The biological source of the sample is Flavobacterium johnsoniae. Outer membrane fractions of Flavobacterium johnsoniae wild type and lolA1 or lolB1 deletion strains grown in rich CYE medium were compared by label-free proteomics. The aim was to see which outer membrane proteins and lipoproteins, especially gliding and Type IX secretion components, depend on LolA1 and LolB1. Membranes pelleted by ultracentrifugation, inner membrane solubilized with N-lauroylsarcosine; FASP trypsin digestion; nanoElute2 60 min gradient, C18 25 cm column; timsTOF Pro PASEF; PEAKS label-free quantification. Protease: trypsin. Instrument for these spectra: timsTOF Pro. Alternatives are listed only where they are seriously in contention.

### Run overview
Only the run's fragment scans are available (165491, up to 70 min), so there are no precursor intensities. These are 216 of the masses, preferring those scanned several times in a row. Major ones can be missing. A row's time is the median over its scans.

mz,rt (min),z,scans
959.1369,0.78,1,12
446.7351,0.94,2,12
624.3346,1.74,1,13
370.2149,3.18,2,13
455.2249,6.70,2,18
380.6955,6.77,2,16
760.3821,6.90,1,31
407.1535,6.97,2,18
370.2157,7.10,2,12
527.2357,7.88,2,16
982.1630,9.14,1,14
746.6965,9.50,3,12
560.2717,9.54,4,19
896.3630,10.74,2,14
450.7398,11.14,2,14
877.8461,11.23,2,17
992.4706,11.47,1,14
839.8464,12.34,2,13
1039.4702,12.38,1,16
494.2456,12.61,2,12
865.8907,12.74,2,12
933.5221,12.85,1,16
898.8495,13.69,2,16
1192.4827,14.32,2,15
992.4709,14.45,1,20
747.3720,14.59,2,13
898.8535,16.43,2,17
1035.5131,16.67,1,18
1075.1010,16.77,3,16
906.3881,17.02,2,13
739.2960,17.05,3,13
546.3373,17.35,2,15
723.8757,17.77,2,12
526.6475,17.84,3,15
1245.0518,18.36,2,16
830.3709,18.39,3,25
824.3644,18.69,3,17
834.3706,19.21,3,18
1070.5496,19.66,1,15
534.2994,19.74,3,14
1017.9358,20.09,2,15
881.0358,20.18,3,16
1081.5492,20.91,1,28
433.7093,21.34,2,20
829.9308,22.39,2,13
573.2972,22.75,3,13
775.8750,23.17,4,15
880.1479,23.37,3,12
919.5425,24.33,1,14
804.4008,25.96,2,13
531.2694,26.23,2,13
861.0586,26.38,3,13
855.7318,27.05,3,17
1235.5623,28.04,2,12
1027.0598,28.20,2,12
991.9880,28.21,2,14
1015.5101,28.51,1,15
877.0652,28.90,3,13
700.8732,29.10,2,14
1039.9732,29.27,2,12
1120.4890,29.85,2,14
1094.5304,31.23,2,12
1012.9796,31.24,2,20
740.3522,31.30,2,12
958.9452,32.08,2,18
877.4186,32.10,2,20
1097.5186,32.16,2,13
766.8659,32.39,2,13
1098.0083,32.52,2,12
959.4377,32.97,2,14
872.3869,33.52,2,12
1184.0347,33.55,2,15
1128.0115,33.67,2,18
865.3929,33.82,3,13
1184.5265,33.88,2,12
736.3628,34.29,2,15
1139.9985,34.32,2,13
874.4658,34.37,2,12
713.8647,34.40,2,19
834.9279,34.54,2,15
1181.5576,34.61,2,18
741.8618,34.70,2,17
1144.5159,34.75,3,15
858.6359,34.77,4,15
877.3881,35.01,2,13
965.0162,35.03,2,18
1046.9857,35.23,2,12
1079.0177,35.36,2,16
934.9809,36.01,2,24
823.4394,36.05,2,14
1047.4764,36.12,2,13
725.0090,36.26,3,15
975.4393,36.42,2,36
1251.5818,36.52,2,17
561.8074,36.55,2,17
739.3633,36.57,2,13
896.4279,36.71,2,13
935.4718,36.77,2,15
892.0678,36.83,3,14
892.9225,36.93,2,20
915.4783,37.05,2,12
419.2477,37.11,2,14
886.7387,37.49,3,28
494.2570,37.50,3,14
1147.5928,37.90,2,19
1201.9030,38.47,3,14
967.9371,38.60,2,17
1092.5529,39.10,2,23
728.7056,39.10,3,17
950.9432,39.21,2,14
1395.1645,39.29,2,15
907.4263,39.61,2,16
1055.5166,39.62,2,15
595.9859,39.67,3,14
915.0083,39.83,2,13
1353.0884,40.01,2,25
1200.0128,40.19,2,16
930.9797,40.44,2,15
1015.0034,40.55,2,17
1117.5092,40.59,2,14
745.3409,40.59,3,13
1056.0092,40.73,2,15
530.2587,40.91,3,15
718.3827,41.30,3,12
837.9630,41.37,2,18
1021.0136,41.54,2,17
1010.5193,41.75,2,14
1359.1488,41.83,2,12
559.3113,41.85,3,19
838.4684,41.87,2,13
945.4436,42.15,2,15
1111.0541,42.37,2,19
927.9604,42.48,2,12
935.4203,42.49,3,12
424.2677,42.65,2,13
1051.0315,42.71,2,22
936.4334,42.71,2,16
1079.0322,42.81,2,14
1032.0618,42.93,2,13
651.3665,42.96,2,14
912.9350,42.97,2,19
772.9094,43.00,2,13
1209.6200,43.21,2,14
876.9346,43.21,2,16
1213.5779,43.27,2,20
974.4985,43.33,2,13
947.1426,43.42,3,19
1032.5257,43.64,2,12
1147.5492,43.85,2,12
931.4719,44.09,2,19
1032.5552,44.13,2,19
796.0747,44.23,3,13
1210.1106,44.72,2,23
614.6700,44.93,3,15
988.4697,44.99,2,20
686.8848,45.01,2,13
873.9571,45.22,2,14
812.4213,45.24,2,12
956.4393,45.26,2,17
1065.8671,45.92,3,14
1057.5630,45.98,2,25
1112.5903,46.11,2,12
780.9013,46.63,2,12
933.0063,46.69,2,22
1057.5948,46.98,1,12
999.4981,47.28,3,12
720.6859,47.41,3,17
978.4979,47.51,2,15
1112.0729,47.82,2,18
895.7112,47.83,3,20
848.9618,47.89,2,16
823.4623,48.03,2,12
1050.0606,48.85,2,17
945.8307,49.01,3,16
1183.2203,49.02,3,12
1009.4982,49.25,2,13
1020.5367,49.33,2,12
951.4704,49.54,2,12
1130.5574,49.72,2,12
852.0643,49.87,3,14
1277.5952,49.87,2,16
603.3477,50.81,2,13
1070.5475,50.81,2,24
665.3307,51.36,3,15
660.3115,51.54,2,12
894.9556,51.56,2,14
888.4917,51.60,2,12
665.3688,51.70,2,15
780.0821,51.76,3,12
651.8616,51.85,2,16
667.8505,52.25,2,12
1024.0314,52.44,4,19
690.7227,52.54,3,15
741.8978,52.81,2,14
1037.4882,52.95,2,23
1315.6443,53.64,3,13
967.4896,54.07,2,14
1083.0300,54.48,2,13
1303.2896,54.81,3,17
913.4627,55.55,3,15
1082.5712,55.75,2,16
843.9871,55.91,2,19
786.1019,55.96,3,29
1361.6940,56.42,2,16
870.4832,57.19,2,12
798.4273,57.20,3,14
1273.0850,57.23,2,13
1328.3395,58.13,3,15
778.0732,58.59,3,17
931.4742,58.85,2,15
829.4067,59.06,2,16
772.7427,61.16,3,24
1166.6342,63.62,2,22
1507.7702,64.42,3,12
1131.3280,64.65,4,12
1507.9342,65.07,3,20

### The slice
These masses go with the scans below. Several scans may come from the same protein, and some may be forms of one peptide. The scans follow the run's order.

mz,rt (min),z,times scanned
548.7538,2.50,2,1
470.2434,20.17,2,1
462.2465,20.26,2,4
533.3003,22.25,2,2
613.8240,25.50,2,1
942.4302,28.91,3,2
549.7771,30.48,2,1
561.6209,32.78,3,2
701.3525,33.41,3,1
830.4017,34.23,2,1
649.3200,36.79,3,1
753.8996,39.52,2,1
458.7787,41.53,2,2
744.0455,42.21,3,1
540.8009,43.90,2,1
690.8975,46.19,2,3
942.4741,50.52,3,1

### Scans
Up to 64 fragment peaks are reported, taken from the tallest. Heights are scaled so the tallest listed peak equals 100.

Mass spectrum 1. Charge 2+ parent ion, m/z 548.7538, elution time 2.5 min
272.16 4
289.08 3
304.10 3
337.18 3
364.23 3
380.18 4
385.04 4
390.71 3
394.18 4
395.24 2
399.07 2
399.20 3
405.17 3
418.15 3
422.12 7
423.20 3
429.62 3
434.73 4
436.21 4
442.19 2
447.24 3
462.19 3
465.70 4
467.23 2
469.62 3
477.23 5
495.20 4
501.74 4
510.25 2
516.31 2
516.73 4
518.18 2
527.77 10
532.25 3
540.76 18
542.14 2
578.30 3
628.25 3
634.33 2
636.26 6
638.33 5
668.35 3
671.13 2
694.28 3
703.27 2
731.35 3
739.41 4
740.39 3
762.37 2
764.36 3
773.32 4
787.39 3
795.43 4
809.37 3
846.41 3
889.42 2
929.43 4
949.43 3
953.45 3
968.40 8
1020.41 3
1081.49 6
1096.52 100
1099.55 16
Proposed sequence: unassigned

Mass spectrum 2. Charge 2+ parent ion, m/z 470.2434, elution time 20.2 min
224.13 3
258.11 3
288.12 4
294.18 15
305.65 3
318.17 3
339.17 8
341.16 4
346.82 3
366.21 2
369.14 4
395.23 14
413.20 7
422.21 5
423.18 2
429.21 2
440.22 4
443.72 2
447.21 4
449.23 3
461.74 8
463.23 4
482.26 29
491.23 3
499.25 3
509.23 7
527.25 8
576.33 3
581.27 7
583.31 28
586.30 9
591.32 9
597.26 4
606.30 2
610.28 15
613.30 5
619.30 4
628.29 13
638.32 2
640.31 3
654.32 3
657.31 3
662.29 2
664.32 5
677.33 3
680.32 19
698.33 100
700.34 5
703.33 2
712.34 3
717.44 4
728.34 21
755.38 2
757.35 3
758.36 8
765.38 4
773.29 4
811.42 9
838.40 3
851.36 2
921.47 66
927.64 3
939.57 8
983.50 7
Proposed sequence: QIDTSTFK (confidence 0.99)
Protein: Threonylcarbamoyl-AMP synthase (BKM63_17730, A0A1J7BPT0)
Explained peaks: y2 at 294.18, b3-H2O at 339.17, y6-NH3++ at 341.16, y3 at 395.23, y4 at 482.26, b5-H2O at 527.25, y5 at 583.31, b6-H2O at 628.29, y6-H2O at 680.32, y6 at 698.33, y7 at 811.42

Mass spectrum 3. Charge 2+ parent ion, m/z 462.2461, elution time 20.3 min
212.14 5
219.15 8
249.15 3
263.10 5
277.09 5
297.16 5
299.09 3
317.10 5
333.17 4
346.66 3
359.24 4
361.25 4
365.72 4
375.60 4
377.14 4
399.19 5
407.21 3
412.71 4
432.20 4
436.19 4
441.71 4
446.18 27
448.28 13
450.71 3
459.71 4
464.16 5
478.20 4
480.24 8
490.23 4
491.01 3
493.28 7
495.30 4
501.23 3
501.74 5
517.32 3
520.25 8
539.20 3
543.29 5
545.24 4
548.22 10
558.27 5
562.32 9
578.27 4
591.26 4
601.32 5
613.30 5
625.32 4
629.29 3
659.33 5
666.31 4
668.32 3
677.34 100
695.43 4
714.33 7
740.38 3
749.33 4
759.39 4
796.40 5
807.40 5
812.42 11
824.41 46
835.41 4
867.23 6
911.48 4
Proposed sequence: VFDNSITK (confidence 0.99)
Protein: alanine dehydrogenase (SAMN05444388_11076, A0A1M6TTI4)
Explained peaks: y3 at 361.25, FDN internal at 377.14, y7++ at 412.71, y4 at 448.28, b5-H2O at 545.24, y5 at 562.32, y6 at 677.34, y7-NH3 at 807.40, y7 at 824.41

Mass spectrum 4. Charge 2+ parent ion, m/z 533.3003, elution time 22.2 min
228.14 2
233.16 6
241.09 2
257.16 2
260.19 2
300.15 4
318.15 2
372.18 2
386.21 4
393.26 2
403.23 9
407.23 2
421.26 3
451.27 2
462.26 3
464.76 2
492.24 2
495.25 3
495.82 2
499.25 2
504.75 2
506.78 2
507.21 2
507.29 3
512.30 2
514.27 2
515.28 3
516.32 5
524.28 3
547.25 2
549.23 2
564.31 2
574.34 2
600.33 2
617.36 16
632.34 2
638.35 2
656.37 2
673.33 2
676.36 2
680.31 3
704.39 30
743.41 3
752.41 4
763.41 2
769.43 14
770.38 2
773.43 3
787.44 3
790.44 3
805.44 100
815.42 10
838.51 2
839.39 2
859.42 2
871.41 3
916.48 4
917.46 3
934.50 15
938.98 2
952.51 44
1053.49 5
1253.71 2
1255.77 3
Proposed sequence: IFTSTIQQK (confidence 0.99)
Protein: alanine dehydrogenase (SAMN05444388_11076, A0A1M6TTI4)
Explained peaks: a2 at 233.16, y2-H2O at 257.16, y3-NH3 at 386.21, y3 at 403.23, y4 at 516.32, y5 at 617.36, y6 at 704.39, y7-H2O at 787.44, y7 at 805.44, y8-H2O at 934.50, y8 at 952.51

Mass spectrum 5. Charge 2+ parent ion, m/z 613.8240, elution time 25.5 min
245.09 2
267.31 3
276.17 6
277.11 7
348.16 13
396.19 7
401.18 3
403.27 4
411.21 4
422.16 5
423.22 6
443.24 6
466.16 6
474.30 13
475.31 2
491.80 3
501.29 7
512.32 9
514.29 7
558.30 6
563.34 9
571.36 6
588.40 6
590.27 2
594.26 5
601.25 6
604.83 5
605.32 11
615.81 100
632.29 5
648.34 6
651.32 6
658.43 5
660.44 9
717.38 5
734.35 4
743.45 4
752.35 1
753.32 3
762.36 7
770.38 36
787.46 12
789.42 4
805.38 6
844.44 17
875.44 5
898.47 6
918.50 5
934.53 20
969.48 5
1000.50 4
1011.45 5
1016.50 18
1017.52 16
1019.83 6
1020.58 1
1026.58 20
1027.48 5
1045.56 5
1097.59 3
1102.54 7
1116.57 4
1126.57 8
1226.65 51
Proposed sequence: EYFEALAQKK (confidence 0.90)
Protein: alanine dehydrogenase (SAMN05444388_11076, A0A1M6TTI4)
Explained peaks: y3 at 403.27, b3-H2O at 422.16, y4 at 474.30, parent-H2O++ at 604.83, parent-NH3++ at 605.32, y6 at 658.43, y7 at 787.46, y8 at 934.53, y9 at 1097.59

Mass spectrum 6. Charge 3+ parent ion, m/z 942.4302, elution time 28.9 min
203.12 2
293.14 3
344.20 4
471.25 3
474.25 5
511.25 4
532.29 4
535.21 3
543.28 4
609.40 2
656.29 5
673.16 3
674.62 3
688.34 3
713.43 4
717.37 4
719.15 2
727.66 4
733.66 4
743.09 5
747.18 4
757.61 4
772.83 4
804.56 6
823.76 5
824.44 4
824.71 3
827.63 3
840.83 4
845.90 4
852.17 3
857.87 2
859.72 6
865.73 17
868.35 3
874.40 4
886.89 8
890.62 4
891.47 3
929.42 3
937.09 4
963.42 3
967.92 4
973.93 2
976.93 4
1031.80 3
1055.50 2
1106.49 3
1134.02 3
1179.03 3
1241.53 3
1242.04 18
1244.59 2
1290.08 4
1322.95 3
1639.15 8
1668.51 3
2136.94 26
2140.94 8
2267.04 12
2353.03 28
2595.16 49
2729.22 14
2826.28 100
Proposed sequence: VMIESGAGESSSYTDKEYSDAGAEITK (confidence 0.90)
Protein: alanine dehydrogenase (SAMN05444388_11076, A0A1M6TTI4)
Explained peaks: a2 at 203.12, b3 at 344.20, b7 at 688.34, y15++ at 845.90, y25+++ at 865.73, b9 at 874.40, b18++ at 967.92, y24++ at 1241.53, y23 at 2353.03, y25 at 2595.16

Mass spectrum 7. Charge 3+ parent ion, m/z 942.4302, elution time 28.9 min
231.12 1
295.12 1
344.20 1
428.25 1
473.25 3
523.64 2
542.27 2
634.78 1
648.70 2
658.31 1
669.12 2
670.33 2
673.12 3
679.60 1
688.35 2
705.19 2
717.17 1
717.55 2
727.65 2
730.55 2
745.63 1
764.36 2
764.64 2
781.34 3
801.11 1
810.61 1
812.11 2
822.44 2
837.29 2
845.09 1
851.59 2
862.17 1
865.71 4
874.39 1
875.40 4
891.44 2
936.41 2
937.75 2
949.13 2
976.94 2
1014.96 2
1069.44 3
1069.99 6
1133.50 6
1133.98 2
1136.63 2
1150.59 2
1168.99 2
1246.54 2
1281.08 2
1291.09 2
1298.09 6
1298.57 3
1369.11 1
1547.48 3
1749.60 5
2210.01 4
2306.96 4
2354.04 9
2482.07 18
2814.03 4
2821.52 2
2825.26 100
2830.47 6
Proposed sequence: VMIESGAGESSSYTDKEYSDAGAEITK (confidence 0.90)
Protein: alanine dehydrogenase (SAMN05444388_11076, A0A1M6TTI4)
Explained peaks: b2 at 231.12, b3 at 344.20, b4 at 473.25, b5-H2O at 542.27, b7-H2O at 670.33, y14++ at 764.36, b9 at 874.39, y9 at 891.44, parent-H2O+++ at 936.41, y22++ at 1133.50, y25++ at 1298.09, b13 at 1298.57, y24 at 2482.07, parent at 2825.26

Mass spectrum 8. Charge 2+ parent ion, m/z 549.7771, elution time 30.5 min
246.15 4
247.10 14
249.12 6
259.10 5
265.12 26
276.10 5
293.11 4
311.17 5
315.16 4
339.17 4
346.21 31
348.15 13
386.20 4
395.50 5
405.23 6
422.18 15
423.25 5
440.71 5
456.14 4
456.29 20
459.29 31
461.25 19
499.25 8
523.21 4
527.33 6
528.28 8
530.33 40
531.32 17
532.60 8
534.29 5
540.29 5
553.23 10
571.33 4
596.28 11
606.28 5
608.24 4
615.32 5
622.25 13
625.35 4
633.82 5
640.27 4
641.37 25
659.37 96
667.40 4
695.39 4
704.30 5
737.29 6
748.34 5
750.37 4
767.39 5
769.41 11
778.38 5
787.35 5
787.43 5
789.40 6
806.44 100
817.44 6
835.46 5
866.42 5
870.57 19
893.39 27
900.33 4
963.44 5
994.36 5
Relative to scan 5, the neutral mass is about 128.09 Da lighter. Shifted by that mass: that scan's y4 to 346.21 (y3 here), y6 to 530.33 (y5 here), y7 to 659.37 (y6 here), y8 to 806.44 (y7 here).
Proposed sequence: EYFEALAQK (confidence 0.99)
Protein: alanine dehydrogenase (SAMN05444388_11076, A0A1M6TTI4)
Explained peaks: a2 at 265.12, b2 at 293.11, y3 at 346.21, FEA internal at 348.15, b3-H2O at 422.18, y4 at 459.29, y5 at 530.33, b5-H2O at 622.25, b5 at 640.27, y6-H2O at 641.37, y6 at 659.37, y7-NH3 at 789.40, y7 at 806.44

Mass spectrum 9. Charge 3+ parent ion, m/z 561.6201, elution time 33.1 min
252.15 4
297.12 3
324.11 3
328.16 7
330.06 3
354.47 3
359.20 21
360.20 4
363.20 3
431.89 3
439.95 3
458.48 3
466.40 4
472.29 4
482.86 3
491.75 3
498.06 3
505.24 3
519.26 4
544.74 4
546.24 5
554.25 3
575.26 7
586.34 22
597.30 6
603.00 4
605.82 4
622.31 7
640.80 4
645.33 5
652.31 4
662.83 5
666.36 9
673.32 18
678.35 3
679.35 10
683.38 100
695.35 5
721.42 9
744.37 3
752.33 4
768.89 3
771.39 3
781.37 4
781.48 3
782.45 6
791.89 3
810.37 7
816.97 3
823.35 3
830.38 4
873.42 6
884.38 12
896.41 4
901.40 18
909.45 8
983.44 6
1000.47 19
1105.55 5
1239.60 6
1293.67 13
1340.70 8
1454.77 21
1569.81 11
Proposed sequence: NNVLHYC[Carbamidomethyl]VPNIPSR (confidence 0.99)
Protein: alanine dehydrogenase (SAMN05444388_11076, A0A1M6TTI4)
Explained peaks: b3 at 328.16, y3 at 359.20, y4 at 472.29, y5 at 586.34, b11++ at 662.83, y6-NH3 at 666.36, y11++ at 678.35, y6 at 683.38, y7 at 782.45, b7-NH3 at 884.38, b7 at 901.40, b8-NH3 at 983.44, b8 at 1000.47, y9 at 1105.55, y12 at 1454.77

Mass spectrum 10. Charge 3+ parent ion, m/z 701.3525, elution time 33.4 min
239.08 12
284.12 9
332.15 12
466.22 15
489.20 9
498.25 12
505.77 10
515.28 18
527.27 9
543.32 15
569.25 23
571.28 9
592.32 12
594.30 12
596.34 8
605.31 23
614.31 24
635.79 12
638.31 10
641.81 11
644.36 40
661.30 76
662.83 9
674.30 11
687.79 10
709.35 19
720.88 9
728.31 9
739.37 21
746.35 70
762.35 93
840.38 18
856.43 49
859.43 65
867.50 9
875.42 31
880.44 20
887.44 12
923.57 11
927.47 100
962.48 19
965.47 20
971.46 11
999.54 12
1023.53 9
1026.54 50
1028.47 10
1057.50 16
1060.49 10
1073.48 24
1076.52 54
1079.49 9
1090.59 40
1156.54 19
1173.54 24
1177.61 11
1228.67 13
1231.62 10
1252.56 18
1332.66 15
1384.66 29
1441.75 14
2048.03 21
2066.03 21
Proposed sequence: RIC[Carbamidomethyl]LTPDAVNSLTYEGHR (confidence 0.99)
Protein: alanine dehydrogenase (SAMN05444388_11076, A0A1M6TTI4)
Explained peaks: y4 at 498.25, b4 at 543.32, b11-H2O++ at 605.31, b11++ at 614.31, b5 at 644.36, y5 at 661.30, y6 at 762.35, b7 at 856.43, b16-NH3++ at 887.44, b8 at 927.47, y8 at 962.48, b9 at 1026.54, y9 at 1076.52, b13 at 1441.75

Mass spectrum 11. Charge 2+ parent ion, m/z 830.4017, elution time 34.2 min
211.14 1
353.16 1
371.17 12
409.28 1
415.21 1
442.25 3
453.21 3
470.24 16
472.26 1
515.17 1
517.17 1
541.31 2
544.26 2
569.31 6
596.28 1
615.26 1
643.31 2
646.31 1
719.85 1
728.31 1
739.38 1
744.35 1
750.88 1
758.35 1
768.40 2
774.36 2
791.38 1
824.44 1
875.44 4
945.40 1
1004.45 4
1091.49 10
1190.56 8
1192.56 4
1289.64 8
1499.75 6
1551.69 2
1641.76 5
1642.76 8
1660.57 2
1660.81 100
Proposed sequence: C[Carbamidomethyl]PIVVSETMVEHMK (confidence 0.99)
Protein: alanine dehydrogenase (SAMN05444388_11076, A0A1M6TTI4)
Explained peaks: b3-H2O at 353.16, b3 at 371.17, PIVV internal at 409.28, y3 at 415.21, a4 at 442.25, b4 at 470.24, a5 at 541.31, y4 at 544.26, b5 at 569.31, y5 at 643.31, y6 at 774.36, y8 at 1004.45, y9 at 1091.49, y10 at 1190.56, y11 at 1289.64, y13 at 1499.75

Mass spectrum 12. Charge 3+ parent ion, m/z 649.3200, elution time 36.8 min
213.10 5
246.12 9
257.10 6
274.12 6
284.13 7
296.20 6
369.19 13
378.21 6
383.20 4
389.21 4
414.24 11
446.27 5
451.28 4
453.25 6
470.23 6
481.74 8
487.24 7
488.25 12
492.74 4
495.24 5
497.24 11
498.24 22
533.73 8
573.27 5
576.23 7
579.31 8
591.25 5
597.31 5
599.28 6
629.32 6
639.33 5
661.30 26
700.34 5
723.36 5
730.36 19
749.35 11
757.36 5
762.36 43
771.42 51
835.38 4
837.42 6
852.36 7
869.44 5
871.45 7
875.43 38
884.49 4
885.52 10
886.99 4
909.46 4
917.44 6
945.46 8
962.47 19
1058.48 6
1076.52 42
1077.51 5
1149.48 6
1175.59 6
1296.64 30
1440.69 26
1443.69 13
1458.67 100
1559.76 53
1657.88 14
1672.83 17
Compared with scan 10, this peptide measures about 156.10 Da lighter. Shared peaks include scan 10's y4, y5, y6, y8 and y9. Shifted by that mass: that scan's b5 to 488.25 (b4 here), b7 to 700.34 (b6 here).
Proposed sequence: IC[Carbamidomethyl]LTPDAVNSLTYEGHR (confidence 0.99)
Protein: alanine dehydrogenase (SAMN05444388_11076, A0A1M6TTI4)
Explained peaks: a2 at 246.12, b2 at 274.12, y3 at 369.19, VNSL internal at 414.24, y8++ at 481.74, b4 at 488.25, y4 at 498.24, y5 at 661.30, b6 at 700.34, y6 at 762.36, y7 at 875.43, y8-NH3 at 945.46, y8 at 962.47, y9-H2O at 1058.48, y9 at 1076.52, y10 at 1175.59, y13-H2O at 1440.69, y13 at 1458.67, y14 at 1559.76, y15 at 1672.83

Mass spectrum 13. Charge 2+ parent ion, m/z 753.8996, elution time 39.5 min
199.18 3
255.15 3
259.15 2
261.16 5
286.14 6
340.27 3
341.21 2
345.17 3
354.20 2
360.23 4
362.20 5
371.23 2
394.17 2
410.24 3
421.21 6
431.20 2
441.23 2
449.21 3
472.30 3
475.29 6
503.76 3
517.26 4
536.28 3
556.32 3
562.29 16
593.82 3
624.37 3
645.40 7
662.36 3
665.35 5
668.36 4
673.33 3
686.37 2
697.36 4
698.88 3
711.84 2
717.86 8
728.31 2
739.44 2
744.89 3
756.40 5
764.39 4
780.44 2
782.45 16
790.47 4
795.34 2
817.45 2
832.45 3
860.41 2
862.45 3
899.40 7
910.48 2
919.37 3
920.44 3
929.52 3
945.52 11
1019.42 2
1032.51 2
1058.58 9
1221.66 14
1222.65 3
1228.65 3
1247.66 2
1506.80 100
Proposed sequence: N[Deamidated]GIYLYHGILTNK (confidence 0.95)
Protein: alanine dehydrogenase (SAMN05444388_11076, A0A1M6TTI4)
Explained peaks: y2 at 261.16, b3 at 286.14, y3-NH3 at 345.17, y3 at 362.20, b4-H2O at 431.20, b4 at 449.21, y4 at 475.29, b5 at 562.29, y6 at 645.40, parent-H2O++ at 744.89, y7 at 782.45, y8 at 945.52, b9 at 1032.51, y9 at 1058.58, y10 at 1221.66, b11-H2O at 1228.65, parent at 1506.80

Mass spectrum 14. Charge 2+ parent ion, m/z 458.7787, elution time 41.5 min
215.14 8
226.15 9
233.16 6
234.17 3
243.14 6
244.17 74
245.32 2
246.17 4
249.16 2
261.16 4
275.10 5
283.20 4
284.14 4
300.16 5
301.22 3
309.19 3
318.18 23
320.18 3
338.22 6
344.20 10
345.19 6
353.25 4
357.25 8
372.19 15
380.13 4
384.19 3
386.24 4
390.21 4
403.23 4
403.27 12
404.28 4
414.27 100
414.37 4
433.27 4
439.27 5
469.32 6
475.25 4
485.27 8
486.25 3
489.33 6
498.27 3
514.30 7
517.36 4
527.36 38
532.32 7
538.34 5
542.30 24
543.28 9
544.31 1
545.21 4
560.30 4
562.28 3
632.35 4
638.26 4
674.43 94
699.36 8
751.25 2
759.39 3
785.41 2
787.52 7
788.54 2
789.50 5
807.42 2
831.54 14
Proposed sequence: ELFIGIPK (confidence 0.99)
Protein: alanine dehydrogenase (SAMN05444388_11076, A0A1M6TTI4)
Explained peaks: a2 at 215.14, LF-CO internal at 233.16, b2 at 243.14, y2 at 244.17, LF internal at 261.16, FIG internal at 318.18, y3 at 357.25, b3-H2O at 372.19, b3 at 390.21, y4 at 414.27, b4-H2O at 485.27, y5 at 527.36, b5-H2O at 542.30, b5 at 560.30, y6 at 674.43, y7 at 787.52

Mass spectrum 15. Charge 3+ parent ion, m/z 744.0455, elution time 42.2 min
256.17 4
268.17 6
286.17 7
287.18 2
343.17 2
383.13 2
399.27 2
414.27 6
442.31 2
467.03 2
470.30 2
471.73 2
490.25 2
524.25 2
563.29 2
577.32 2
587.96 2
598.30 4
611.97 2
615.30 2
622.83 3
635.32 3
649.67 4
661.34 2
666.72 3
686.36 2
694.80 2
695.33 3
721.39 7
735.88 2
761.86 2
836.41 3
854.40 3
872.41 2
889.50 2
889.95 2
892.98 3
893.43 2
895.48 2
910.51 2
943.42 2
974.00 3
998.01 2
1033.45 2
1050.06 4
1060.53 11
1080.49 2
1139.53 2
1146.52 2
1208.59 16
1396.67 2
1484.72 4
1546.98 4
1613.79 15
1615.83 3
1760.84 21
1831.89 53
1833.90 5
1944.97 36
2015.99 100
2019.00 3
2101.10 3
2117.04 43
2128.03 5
Proposed sequence: ITALAFEYIKDEDGSYPAVK (confidence 0.99)
Protein: alanine dehydrogenase (SAMN05444388_11076, A0A1M6TTI4)
Explained peaks: ALA internal at 256.17, b3-H2O at 268.17, b3 at 286.17, b4 at 399.27, y4 at 414.27, b5 at 470.30, y12++ at 661.34, y7 at 721.39, y8 at 836.41, y15-NH3++ at 872.41, y10 at 1080.49, y11 at 1208.59, y13 at 1484.72, y14 at 1613.79, y15 at 1760.84, y16 at 1831.89, y17 at 1944.97, y18 at 2015.99, y19 at 2117.04

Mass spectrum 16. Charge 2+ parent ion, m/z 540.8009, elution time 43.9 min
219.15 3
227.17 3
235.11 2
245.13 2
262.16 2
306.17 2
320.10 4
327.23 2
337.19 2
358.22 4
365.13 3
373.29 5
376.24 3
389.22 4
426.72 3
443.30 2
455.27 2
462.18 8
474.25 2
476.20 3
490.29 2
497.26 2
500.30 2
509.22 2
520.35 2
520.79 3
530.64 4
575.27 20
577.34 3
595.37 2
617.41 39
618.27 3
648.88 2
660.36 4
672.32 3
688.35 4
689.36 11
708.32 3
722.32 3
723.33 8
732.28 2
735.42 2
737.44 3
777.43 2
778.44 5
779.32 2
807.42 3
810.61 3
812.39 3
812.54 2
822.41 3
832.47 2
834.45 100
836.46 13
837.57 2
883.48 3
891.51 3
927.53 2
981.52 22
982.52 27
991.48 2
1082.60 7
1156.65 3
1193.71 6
Proposed sequence: VFGC[Carbamidomethyl]PFLLK (confidence 0.99)
Protein: alanine dehydrogenase (SAMN05444388_11076, A0A1M6TTI4)
Explained peaks: a2 at 219.15, LL internal at 227.17, PF internal at 245.13, FGC[Carbamidomethyl] internal at 365.13, y3 at 373.29, y6++ at 389.22, y4 at 520.35, y5 at 617.41, b6 at 708.32, y6 at 777.43, y7 at 834.45, y8 at 981.52

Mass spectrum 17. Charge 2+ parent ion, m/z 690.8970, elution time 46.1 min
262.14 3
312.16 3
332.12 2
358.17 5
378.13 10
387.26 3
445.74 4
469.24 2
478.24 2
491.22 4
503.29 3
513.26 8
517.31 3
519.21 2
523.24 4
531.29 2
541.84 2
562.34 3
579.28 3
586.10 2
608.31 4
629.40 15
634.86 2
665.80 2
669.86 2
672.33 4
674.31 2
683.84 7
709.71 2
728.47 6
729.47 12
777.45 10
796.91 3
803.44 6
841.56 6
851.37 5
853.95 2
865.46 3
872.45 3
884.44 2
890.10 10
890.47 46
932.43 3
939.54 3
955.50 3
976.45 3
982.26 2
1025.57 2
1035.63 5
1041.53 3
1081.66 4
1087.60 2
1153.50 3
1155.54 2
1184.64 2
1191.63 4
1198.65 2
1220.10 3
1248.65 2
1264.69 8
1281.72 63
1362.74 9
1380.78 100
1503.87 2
Proposed sequence: VPDNNIVLEIVR (confidence 0.99)
Protein: Threonylcarbamoyl-AMP synthase (BKM63_17730, A0A1J7BPT0)
Explained peaks: b3 at 312.16, y5 at 629.40, y6 at 728.47, y7 at 841.56, y10 at 1184.64, y11-NH3 at 1264.69, y11 at 1281.72, parent at 1380.78

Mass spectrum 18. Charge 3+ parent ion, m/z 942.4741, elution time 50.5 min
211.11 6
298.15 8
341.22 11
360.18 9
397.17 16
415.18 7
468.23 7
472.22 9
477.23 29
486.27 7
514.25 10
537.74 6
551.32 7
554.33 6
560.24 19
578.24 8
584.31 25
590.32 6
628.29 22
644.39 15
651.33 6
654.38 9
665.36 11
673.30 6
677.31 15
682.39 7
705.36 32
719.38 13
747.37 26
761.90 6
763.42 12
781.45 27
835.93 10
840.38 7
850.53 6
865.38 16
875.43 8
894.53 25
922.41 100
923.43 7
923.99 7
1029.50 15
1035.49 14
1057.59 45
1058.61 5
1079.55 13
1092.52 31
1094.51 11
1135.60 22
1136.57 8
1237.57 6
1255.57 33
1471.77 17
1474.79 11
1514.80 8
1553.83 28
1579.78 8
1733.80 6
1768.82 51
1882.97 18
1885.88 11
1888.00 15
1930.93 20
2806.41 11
Proposed sequence: VLQNGGLVIYPTDTVYGLGC[Carbamidomethyl]DITNSR (confidence 0.99)
Protein: Threonylcarbamoyl-AMP synthase (BKM63_17730, A0A1J7BPT0)
Explained peaks: b3 at 341.22, PTDT internal at 415.18, y4 at 477.23, PTDTV internal at 514.25, y5 at 590.32, y11++ at 628.29, b7-NH3 at 665.36, PTDTVY internal at 677.31, b7 at 682.39, y6 at 705.36, b8 at 781.45, y7 at 865.38, b9 at 894.53, y8 at 922.41, y9 at 1035.49, b10 at 1057.59, y10 at 1092.52, y11-H2O at 1237.57, y11 at 1255.57, b14 at 1471.77, b15-NH3 at 1553.83, y16 at 1768.82

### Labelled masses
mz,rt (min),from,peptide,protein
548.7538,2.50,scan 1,unknown,-
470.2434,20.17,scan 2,QIDTSTFK,Threonylcarbamoyl-AMP synthase (A0A1J7BPT0)
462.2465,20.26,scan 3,VFDNSITK,alanine dehydrogenase (A0A1M6TTI4)
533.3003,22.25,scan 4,IFTSTIQQK,alanine dehydrogenase (A0A1M6TTI4)
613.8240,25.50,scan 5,EYFEALAQKK,alanine dehydrogenase (A0A1M6TTI4)
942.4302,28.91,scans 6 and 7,VMIESGAGESSSYTDKEYSDAGAEITK,alanine dehydrogenase (A0A1M6TTI4)
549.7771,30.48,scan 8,EYFEALAQK,alanine dehydrogenase (A0A1M6TTI4)
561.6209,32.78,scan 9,NNVLHYC[Carbamidomethyl]VPNIPSR,alanine dehydrogenase (A0A1M6TTI4)
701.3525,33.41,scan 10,RIC[Carbamidomethyl]LTPDAVNSLTYEGHR,alanine dehydrogenase (A0A1M6TTI4)
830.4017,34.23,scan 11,C[Carbamidomethyl]PIVVSETMVEHMK,alanine dehydrogenase (A0A1M6TTI4)
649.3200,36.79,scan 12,IC[Carbamidomethyl]LTPDAVNSLTYEGHR,alanine dehydrogenase (A0A1M6TTI4)
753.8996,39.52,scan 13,N[Deamidated]GIYLYHGILTNK,alanine dehydrogenase (A0A1M6TTI4)
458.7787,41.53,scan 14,ELFIGIPK,alanine dehydrogenase (A0A1M6TTI4)
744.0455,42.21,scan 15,ITALAFEYIKDEDGSYPAVK,alanine dehydrogenase (A0A1M6TTI4)
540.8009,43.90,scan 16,VFGC[Carbamidomethyl]PFLLK,alanine dehydrogenase (A0A1M6TTI4)
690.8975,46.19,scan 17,VPDNNIVLEIVR,Threonylcarbamoyl-AMP synthase (A0A1J7BPT0)
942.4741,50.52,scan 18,VLQNGGLVIYPTDTVYGLGC[Carbamidomethyl]DITNSR,Threonylcarbamoyl-AMP synthase (A0A1J7BPT0)

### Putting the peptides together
- Scans 2, 17 and 18: 3 peptides of Threonylcarbamoyl-AMP synthase (BKM63_17730, A0A1J7BPT0). These scans cover residues 23-48, 82-89 and 123-134 of its 206 residues.
- Scans 3, 4, 5, 6, 7, 8, 9, 10, 11, 12, 13, 14, 15 and 16: 13 peptides of alanine dehydrogenase (SAMN05444388_11076, A0A1M6TTI4). These scans cover residues 28-35, 43-87, 92-100, 130-159, 224-231, 243-251, 273-286, 318-331 and 369-381 of its 399 residues.